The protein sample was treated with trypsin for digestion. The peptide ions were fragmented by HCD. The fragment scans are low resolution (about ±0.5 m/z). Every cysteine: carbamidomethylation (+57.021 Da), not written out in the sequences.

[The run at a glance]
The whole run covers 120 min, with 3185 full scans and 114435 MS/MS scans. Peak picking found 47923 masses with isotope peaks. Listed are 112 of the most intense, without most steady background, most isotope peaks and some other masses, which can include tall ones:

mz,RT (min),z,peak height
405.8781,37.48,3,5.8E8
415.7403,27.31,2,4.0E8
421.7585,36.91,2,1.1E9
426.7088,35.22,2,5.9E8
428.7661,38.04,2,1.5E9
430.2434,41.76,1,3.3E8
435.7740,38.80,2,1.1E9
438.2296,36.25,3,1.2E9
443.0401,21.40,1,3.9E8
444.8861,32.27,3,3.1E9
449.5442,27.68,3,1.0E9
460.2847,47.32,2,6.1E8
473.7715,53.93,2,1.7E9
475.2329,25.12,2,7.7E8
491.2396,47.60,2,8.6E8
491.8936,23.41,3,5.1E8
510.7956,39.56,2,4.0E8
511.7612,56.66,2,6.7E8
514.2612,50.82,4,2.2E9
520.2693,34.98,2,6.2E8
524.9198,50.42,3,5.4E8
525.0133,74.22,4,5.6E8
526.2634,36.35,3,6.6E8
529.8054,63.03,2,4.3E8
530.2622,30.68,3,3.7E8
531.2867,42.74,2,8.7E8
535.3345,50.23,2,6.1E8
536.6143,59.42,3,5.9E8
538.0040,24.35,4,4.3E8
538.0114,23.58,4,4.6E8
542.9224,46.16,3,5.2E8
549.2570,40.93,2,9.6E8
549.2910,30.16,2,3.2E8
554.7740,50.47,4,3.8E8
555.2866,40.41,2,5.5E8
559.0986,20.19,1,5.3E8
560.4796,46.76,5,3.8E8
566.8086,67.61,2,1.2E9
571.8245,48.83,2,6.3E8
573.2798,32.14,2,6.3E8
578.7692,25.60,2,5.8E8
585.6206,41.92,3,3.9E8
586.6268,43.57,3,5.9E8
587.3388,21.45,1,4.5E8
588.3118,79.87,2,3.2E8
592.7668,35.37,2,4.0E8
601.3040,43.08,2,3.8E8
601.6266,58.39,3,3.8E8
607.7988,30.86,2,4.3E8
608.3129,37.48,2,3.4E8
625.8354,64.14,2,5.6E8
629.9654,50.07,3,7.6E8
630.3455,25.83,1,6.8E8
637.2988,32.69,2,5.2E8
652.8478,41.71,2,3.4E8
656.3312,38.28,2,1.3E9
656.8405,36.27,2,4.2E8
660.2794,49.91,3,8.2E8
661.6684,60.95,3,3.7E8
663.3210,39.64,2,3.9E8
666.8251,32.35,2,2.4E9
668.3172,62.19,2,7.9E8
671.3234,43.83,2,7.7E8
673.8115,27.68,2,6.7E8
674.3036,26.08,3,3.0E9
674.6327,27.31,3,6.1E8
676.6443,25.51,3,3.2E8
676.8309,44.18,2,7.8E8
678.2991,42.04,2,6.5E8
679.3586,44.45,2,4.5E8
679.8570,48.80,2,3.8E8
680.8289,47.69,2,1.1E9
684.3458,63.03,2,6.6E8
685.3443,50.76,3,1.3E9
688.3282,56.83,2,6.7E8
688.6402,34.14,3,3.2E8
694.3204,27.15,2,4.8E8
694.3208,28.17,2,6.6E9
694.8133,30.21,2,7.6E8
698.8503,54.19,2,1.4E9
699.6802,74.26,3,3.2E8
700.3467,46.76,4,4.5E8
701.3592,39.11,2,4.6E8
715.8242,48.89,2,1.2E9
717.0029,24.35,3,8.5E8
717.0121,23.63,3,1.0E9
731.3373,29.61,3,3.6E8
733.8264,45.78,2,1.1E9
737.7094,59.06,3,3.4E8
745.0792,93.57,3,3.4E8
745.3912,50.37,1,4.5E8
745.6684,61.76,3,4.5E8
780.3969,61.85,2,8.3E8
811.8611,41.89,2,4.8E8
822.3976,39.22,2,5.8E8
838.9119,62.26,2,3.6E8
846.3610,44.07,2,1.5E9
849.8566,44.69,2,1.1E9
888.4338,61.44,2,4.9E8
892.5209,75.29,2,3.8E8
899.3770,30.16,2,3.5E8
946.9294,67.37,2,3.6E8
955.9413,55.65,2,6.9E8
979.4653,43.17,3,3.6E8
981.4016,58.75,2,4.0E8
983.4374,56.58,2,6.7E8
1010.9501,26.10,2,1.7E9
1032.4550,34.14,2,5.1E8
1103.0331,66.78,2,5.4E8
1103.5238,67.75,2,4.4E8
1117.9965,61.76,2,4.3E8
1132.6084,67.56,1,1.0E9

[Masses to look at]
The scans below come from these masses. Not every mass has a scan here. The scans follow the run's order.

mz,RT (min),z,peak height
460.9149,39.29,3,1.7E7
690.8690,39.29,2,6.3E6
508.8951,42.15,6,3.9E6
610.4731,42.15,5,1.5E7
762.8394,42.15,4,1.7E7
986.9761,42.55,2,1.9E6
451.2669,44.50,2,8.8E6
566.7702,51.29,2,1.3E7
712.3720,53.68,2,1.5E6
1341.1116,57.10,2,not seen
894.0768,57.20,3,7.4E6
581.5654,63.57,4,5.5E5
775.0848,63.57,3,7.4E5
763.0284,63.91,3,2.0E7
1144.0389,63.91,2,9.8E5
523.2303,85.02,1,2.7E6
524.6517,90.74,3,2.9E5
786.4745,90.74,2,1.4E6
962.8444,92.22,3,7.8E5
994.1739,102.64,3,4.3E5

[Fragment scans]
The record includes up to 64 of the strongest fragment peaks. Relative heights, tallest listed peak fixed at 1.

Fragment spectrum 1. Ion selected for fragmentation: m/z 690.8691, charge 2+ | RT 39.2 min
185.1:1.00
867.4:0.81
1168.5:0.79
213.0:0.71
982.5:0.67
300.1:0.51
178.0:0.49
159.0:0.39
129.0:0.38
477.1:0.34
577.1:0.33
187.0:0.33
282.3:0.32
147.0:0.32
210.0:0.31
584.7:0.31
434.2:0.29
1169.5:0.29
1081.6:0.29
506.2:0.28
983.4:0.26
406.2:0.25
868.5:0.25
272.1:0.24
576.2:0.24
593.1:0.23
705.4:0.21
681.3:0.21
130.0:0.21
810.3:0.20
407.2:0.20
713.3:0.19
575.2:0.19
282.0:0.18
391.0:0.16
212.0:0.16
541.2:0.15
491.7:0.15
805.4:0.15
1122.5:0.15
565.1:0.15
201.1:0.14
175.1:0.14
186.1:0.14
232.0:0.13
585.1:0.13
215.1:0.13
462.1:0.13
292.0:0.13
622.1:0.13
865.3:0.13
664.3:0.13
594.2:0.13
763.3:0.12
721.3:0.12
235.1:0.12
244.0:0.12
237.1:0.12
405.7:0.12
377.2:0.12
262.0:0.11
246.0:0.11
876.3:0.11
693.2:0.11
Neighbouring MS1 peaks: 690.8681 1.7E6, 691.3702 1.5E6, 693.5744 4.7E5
Peak identities:
y1	147.0
y3	406.2
y4	477.1
y5	576.2
y6	713.3
y7	810.3
y7 2+	405.7
y8	867.4
y8 2+	434.2
y9	982.5
y9 2+	491.7
y10	1081.6
y10 2+	541.2
y11	1168.5
y11 2+	584.7
b2	213.0
b3	300.1
b8	805.4
y1-H2O	129.0
a2	185.1
a3	272.1
y8 13C	868.5
y9 13C	983.4
y11 13C	1169.5
Top candidate: VLSVDGPHVACVK, probability 99%

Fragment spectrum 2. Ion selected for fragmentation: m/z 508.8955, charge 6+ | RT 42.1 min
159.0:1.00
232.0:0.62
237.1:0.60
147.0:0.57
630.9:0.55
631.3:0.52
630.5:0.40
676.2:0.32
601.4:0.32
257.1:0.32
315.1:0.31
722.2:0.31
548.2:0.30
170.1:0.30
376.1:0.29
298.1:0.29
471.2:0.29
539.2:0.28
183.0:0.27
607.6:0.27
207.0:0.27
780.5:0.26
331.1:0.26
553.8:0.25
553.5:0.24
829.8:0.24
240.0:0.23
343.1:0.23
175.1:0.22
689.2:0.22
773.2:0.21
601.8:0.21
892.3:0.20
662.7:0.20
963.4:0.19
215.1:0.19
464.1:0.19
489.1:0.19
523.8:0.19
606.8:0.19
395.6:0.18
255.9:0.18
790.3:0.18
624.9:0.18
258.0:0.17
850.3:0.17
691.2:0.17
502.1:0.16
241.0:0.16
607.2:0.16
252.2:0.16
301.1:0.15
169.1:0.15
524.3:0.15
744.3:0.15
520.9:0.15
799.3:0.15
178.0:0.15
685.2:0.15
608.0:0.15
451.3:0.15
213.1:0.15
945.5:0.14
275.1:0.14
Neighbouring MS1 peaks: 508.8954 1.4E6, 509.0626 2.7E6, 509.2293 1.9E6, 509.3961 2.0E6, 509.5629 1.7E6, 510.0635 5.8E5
Peak identities:
y1	147.0
y2	275.1
y3	376.1
y4	539.2
y5	676.2
y6	790.3
y2-H2O	257.1
y6-NH3	773.2
b6-NH3	685.2
imm(W)	159.0
Top candidate: NSWQEGDTYTCVVMHEALHNHYTQK, probability 90%

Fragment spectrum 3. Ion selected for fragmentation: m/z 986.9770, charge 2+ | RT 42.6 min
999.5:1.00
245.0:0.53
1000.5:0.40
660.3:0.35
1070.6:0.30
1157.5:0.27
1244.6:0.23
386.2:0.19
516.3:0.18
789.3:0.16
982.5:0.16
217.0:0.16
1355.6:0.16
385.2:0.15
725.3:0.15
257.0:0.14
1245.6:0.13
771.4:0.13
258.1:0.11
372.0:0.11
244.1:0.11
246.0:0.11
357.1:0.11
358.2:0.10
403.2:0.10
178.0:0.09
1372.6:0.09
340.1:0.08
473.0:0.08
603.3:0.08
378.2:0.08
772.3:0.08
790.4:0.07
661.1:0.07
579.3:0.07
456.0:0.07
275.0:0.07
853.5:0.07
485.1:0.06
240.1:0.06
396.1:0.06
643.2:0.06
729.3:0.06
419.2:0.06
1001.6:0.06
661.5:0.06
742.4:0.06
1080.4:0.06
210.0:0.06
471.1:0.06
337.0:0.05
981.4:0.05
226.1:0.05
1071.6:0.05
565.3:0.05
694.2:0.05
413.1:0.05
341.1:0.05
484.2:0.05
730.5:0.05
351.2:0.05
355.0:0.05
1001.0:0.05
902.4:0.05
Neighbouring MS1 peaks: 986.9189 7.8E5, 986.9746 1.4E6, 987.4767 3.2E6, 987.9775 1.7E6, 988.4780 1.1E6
Peak identities:
y2	275.0
y3	403.2
y4	516.3
y5	603.3
y6	660.3
y7	789.3
y8	902.4
y9	999.5
y10	1070.6
y11	1157.5
y11 2+	579.3
y12	1244.6
y13	1372.6
b2	245.0
b6	729.3
y2-H2O	257.0
y3-H2O	385.2
y3-NH3	386.2
y6-NH3	643.2
y7-H2O	771.4
y9-H2O	981.4
y9-NH3	982.5
y13-NH3	1355.6
b3-H2O	340.1
a2	217.0
y6 13C	661.1
y7 13C	790.4
y9 13C	1000.5
y12 13C	1245.6
Top candidate: DEIDQQSSAPLEGSLQQK, probability 99%

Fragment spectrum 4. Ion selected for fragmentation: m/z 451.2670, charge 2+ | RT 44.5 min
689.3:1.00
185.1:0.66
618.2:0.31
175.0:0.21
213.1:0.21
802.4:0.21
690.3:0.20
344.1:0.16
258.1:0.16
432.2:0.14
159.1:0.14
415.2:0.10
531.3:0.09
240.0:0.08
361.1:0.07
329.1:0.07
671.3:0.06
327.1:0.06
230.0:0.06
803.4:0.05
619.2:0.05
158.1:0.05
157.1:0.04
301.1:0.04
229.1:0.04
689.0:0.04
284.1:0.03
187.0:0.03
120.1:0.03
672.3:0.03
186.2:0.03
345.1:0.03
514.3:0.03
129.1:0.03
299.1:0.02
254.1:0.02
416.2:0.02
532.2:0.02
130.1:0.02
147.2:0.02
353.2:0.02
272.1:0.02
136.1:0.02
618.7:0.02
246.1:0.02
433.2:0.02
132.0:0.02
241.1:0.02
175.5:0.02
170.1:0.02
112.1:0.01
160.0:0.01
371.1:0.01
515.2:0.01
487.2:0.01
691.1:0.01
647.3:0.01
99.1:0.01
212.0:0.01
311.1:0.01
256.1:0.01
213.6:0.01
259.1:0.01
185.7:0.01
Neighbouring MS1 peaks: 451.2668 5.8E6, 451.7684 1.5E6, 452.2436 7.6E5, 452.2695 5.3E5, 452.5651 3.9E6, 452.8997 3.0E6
Peak identities:
y1	175.0
y2	361.1
y3	432.2
y4	531.3
y5	618.2
y6	689.3
y7	802.4
b2	213.1
b3	284.1
y1-H2O	157.1
y1-NH3	158.1
y2-NH3	344.1
y3-NH3	415.2
y4-NH3	514.3
y6-H2O	671.3
a2	185.1
imm(W)	159.1
y3-NH3 13C	416.2
y3 13C	433.2
y4 13C	532.2
y6 13C	690.3
y7 13C	803.4
Top candidate: VLASVAWR, probability 99%

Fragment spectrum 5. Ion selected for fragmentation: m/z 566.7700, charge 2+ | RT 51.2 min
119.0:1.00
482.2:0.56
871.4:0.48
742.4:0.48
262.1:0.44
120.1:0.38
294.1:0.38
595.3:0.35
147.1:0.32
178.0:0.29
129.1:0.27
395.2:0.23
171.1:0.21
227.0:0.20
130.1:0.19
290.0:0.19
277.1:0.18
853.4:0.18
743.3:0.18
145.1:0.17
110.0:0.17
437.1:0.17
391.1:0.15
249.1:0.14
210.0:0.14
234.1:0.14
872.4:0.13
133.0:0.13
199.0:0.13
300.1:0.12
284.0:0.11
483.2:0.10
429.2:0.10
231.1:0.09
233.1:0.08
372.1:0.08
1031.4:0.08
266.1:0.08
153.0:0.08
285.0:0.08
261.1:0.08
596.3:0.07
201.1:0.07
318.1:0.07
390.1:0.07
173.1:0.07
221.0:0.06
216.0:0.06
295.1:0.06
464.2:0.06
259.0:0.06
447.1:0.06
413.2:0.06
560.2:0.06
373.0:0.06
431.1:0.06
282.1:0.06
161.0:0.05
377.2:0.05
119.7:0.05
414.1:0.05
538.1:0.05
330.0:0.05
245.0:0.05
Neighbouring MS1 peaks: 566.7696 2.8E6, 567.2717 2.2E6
Peak identities:
y1	147.1
y2	294.1
y3	395.2
y4	482.2
y5	595.3
y6	742.4
y7	871.4
y8	1031.4
b2	262.1
b3	391.1
b4	538.1
y1-H2O	129.1
y2-NH3	277.1
y3-H2O	377.2
y4-H2O	464.2
y7-H2O	853.4
b2-NH3	245.0
a2	234.1
y4 13C	483.2
y5 13C	596.3
y6 13C	743.3
y7 13C	872.4
Top candidate: TCEFLSTFK, probability 99%

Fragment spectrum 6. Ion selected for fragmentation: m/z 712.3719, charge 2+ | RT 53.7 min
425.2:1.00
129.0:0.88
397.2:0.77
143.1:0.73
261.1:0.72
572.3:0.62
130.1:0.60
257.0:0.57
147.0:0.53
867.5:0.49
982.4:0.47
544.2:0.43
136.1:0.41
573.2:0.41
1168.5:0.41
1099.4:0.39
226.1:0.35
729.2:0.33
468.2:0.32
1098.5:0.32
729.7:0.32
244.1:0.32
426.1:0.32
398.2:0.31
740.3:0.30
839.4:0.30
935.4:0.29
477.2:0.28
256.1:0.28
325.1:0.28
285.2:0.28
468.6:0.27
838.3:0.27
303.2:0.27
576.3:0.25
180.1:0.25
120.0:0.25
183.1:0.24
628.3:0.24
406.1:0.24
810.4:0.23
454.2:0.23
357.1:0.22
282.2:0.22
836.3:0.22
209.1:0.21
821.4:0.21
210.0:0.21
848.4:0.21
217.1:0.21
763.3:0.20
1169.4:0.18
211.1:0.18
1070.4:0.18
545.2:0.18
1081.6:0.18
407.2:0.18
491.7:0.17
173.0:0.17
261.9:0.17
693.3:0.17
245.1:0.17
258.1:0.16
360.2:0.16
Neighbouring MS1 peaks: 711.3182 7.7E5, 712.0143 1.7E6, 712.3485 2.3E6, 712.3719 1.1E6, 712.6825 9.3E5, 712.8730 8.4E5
Relative to scan 1, the neutral mass is about 43.01 Da heavier. Recurring here: scan 1's y4, y5, y7, y8, y9, y9 2+, y10 and y11. Shifted by that mass: scan 1's b2 to 256.1, b8 to 848.4.
Peak identities:
y1	147.0
y3	406.1
y4	477.2
y5	576.3
y6 2+	357.1
y7	810.4
y8	867.5
y9	982.4
y9 2+	491.7
y10	1081.6
y11	1168.5
b1	143.1
b2	256.1
b8	848.4
y1-H2O	129.0
b3-H2O	325.1
b7-H2O	693.3
y11 13C	1169.4
Top candidate: (+43.01)-VLSVDGPHVACVK, probability 90%

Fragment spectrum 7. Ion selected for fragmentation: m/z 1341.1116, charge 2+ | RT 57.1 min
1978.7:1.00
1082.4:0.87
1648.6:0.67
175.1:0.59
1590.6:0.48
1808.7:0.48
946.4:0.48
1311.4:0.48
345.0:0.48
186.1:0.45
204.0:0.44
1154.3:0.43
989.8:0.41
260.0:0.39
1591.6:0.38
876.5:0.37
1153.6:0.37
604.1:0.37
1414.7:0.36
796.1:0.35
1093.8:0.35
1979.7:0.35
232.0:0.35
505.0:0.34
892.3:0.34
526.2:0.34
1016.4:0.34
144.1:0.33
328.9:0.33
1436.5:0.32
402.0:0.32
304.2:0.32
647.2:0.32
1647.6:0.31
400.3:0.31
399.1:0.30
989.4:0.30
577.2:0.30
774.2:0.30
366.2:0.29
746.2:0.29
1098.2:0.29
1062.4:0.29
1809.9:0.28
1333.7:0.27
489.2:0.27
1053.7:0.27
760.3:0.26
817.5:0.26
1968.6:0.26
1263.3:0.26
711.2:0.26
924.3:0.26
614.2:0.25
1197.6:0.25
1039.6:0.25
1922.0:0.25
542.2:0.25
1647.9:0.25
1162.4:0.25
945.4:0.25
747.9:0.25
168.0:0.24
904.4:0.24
Peak identities:
y1	175.1
y2	304.2
y4	489.2
y6	746.2
y7	817.5
y8	945.4
y9	1082.4
y12	1436.5
y14	1590.6
y14 2+	796.1
y15	1647.6
y16 2+	904.4
y18 2+	989.8
b3	345.0
b4	505.0
b5	604.1
b7	760.3
b2-NH3	168.0
a10	1062.4
b21 2+ or y10	1153.6
y14 13C	1591.6
Top candidate: LACCVVGLCGPGPWAHQAQENAER as its M+1 isotope, probability 98%

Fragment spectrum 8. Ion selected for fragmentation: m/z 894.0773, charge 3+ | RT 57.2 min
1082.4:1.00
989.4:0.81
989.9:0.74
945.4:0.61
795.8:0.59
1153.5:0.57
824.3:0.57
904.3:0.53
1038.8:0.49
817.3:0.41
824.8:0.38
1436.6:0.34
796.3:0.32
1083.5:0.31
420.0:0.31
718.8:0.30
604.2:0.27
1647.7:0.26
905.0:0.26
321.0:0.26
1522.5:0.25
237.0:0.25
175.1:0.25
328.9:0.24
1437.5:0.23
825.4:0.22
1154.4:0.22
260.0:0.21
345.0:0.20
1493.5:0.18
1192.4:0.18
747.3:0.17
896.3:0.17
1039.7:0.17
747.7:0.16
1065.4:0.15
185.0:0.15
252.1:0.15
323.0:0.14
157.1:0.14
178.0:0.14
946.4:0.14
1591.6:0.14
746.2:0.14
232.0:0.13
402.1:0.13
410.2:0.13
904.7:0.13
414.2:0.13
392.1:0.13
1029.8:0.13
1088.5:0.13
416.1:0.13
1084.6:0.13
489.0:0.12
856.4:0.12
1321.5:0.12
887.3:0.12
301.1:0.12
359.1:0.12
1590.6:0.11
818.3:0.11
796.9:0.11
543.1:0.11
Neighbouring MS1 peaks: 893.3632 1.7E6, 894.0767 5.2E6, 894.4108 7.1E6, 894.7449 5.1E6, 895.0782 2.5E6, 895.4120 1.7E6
Peak identities:
y1	175.1
y6	746.2
y7	817.3
y8	945.4
y9	1082.4
y12	1436.6
y12 2+	718.8
y13	1493.5
y13 2+	747.3
y14	1590.6
y14 2+	795.8
y15	1647.7
y15 2+	824.3
y16 2+	904.3
y18 2+	989.4
y19 2+	1038.8
y20 2+	1088.5
b2	185.0
b3	345.0
b5	604.2
y9-NH3	1065.4
y11-H2O	1321.5
a2 or y1-H2O	157.1
y10 or b21 2+	1153.5
y7 13C	818.3
y8 13C	946.4
y9 13C	1083.5
y12 13C	1437.5
y14 13C	1591.6
Top candidate: LACCVVGLCGPGPWAHQAQENAER, probability 99%

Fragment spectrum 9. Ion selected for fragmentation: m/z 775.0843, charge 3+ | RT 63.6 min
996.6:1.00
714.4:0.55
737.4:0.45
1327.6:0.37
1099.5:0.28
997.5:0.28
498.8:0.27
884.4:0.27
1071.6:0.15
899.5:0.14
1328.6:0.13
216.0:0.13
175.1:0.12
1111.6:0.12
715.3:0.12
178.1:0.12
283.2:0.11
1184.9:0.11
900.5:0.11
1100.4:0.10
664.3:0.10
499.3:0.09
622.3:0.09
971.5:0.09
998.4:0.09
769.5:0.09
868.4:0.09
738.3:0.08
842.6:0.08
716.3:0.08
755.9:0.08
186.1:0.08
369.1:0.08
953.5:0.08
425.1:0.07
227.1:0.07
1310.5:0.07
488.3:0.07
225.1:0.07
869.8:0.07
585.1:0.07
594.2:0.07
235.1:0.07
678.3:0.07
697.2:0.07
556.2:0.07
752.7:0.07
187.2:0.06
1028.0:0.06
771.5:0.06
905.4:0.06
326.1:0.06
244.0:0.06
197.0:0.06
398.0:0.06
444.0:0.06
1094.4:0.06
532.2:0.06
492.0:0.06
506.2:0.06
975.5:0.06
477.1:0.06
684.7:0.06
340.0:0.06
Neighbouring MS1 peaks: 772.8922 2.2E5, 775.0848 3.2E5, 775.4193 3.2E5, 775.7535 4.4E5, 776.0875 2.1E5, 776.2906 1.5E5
Peak identities:
y1	175.1
y4	488.3
y6	714.4
y7	842.6
y8	899.5
y9	996.6
y9 2+	498.8
y10	1111.6
b6	622.3
b7	737.4
b8	884.4
b9	971.5
b10	1099.5
b12	1327.6
b12 2+	664.3
y6 13C	715.3
b7 13C	738.3
y8 13C	900.5
y9 13C	997.5
b10 13C	1100.4
b12 13C	1328.6
Top candidate: RPSAPIDFSQIDPGKPESILR, probability 99%

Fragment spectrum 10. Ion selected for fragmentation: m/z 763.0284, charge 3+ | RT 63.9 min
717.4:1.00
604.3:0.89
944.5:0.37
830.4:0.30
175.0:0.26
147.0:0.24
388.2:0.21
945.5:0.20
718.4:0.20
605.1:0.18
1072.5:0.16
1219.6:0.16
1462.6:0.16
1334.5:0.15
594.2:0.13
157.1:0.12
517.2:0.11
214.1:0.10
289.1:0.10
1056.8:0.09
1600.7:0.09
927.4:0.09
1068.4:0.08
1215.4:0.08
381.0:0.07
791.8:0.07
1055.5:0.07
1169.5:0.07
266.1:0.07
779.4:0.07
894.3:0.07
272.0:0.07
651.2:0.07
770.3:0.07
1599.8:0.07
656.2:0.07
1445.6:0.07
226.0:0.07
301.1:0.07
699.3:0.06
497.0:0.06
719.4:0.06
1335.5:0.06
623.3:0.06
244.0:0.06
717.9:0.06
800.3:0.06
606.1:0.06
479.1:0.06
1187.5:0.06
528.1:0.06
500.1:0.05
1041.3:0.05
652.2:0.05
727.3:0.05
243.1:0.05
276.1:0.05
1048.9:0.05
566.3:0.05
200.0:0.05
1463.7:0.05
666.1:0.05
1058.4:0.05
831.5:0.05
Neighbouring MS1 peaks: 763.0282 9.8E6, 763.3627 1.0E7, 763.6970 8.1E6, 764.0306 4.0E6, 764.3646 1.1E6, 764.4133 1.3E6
Peak identities:
y2	289.1
y3	388.2
y4	517.2
y5	604.3
y6	717.4
y7	830.4
y8	944.5
y9	1072.5
y10	1219.6
y11	1334.5
y12	1462.6
y13	1599.8
y13 2+	800.3
b11	1068.4
b12	1215.4
y4-NH3	500.1
y8-NH3	927.4
y9-NH3	1055.5
y12-NH3	1445.6
b3-H2O	214.1
a2	147.0
y1-H2O or b2-H2O	157.1
y1 or b2	175.0
b20 2+ or y19 2+	1056.8
y5 13C	605.1
y7 13C	831.5
y8 13C	945.5
y11 13C	1335.5
y12 13C	1463.7
Top candidate: SSGGGENVHQDFQNLLSEVNR, probability 99%

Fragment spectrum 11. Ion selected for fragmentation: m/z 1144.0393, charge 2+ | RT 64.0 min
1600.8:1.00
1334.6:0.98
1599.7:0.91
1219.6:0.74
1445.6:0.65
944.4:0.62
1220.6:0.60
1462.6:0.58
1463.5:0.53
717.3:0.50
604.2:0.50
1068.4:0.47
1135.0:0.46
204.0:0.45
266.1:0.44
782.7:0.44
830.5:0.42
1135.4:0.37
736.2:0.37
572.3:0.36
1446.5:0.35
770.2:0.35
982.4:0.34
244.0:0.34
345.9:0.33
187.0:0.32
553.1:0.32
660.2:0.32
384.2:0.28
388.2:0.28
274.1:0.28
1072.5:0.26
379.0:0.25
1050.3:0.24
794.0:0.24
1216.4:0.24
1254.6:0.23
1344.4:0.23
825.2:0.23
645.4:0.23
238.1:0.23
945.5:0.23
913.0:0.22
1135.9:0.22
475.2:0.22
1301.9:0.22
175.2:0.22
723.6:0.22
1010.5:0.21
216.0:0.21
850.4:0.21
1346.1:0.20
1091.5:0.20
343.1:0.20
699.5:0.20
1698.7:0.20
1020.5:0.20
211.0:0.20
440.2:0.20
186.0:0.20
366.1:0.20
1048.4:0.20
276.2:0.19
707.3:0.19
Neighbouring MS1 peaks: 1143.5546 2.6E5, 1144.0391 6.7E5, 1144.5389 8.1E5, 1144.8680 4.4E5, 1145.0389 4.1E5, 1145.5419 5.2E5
Same neutral mass as scan 10, at another charge and at about the same time. The peaks in common include that scan's y6, y7, y8, y9, y10, y11, y12 and y13.
Peak identities:
y3	388.2
y5	604.2
y6	717.3
y7	830.5
y8	944.4
y9	1072.5
y10	1219.6
y11	1334.6
y12	1462.6
y13	1599.7
y14	1698.7
y14 2+	850.4
b5	345.9
b6	475.2
b9	825.2
b11	1068.4
y12-NH3	1445.6
y20-H2O 2+	1091.5
b11-H2O	1050.3
a3	204.0
a8	660.2
y1 or b2	175.2
prec-H2O 2+	1135.0
y8 13C	945.5
y10 13C	1220.6
y12-NH3 13C	1446.5
y12 13C	1463.5
y13 13C	1600.8
Top candidate: SSGGGENVHQDFQNLLSEVNR, probability 99%

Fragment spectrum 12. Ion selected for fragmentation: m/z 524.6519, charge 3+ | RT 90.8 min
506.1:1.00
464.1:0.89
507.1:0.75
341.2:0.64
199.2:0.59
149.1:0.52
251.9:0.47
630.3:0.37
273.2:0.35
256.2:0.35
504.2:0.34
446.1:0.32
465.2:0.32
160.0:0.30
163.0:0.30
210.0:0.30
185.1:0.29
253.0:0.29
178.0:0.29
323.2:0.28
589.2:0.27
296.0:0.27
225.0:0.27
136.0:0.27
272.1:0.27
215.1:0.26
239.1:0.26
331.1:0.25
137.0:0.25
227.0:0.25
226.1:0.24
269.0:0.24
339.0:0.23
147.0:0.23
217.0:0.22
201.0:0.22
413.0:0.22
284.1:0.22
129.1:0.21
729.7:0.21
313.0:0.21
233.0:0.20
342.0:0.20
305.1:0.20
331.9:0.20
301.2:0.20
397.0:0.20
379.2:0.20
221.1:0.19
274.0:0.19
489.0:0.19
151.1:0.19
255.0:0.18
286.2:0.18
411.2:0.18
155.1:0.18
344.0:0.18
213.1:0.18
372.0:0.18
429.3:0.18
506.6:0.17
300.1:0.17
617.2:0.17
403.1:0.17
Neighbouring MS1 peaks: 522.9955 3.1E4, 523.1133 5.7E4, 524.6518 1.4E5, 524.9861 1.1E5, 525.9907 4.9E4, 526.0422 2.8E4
Peak identities:
y1	147.0
y3	331.1
y6	630.3
y1-H2O	129.1
a2	199.2
imm(Y)	136.0
Top candidate: LLPGADYLVSVIALK, probability 90%

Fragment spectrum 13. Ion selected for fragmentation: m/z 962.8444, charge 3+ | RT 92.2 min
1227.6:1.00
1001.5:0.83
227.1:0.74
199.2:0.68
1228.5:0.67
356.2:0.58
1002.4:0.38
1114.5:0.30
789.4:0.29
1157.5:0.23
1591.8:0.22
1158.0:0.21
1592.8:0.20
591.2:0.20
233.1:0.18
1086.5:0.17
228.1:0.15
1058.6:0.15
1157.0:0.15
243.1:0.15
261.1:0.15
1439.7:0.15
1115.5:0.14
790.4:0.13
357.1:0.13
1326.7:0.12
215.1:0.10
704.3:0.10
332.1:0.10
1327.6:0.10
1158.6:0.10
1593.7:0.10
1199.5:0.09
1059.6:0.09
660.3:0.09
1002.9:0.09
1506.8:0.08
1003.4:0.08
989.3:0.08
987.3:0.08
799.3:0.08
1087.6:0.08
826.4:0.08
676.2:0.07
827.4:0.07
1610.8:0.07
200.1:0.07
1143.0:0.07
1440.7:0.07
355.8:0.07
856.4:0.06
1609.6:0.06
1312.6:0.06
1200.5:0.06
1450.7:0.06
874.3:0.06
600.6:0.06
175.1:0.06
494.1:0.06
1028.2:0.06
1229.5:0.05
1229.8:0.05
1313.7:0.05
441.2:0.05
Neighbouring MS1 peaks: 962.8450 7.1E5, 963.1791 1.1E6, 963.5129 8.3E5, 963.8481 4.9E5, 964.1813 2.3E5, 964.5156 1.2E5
Peak identities: -
Top candidate: unassigned

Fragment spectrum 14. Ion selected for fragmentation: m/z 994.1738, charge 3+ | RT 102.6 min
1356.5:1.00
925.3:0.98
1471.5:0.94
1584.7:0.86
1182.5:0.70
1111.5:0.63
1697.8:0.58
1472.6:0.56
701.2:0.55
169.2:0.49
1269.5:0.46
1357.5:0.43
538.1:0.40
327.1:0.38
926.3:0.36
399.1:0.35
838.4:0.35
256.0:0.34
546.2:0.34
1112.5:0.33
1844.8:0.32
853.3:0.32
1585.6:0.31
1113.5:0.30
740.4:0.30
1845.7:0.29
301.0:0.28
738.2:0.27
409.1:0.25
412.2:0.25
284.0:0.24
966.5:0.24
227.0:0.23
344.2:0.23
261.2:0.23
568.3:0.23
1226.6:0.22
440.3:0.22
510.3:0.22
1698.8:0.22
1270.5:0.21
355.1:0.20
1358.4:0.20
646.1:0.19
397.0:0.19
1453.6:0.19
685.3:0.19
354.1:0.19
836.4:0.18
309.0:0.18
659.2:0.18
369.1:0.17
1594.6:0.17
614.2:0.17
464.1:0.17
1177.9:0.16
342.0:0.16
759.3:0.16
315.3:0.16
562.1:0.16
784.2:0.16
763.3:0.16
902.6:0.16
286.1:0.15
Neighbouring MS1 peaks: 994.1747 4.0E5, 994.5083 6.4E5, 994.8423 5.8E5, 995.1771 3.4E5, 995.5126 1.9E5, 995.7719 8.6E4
Peak identities:
y3	409.1
y4	538.1
y5	701.2
y6	838.4
y7	925.3
y9	1111.5
y10	1182.5
y11	1269.5
y12	1356.5
y13	1471.5
y14	1584.7
y15	1697.8
y16	1844.8
y14-NH3 2+ or y14-H2O 2+	784.2
y7 13C	926.3
y9 13C	1112.5
y11 13C	1270.5
y12 13C	1357.5
y13 13C	1472.6
y14 13C	1585.6
y15 13C	1698.8
y16 13C	1845.7
Top candidate: GLPASALQGDLLFLLDSSASVSHYEFSR, probability 99%

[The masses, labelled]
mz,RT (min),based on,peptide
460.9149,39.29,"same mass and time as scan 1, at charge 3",VLSVDGPHVACVK
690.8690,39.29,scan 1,VLSVDGPHVACVK
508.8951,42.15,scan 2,NSWQEGDTYTCVVMHEALHNHYTQK
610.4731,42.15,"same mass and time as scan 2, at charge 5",NSWQEGDTYTCVVMHEALHNHYTQK
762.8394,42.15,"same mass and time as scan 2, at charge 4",NSWQEGDTYTCVVMHEALHNHYTQK
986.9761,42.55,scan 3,DEIDQQSSAPLEGSLQQK
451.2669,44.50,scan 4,VLASVAWR
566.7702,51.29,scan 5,TCEFLSTFK
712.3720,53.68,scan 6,(+43.01)-VLSVDGPHVACVK
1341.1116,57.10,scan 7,LACCVVGLCGPGPWAHQAQENAER as its M+1 isotope
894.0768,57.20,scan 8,LACCVVGLCGPGPWAHQAQENAER
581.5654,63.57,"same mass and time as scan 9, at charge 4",RPSAPIDFSQIDPGKPESILR
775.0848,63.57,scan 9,RPSAPIDFSQIDPGKPESILR
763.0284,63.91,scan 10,SSGGGENVHQDFQNLLSEVNR
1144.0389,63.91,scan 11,SSGGGENVHQDFQNLLSEVNR
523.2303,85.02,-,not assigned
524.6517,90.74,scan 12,LLPGADYLVSVIALK
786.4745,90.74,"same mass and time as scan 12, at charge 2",LLPGADYLVSVIALK
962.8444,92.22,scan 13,not assigned
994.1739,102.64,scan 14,GLPASALQGDLLFLLDSSASVSHYEFSR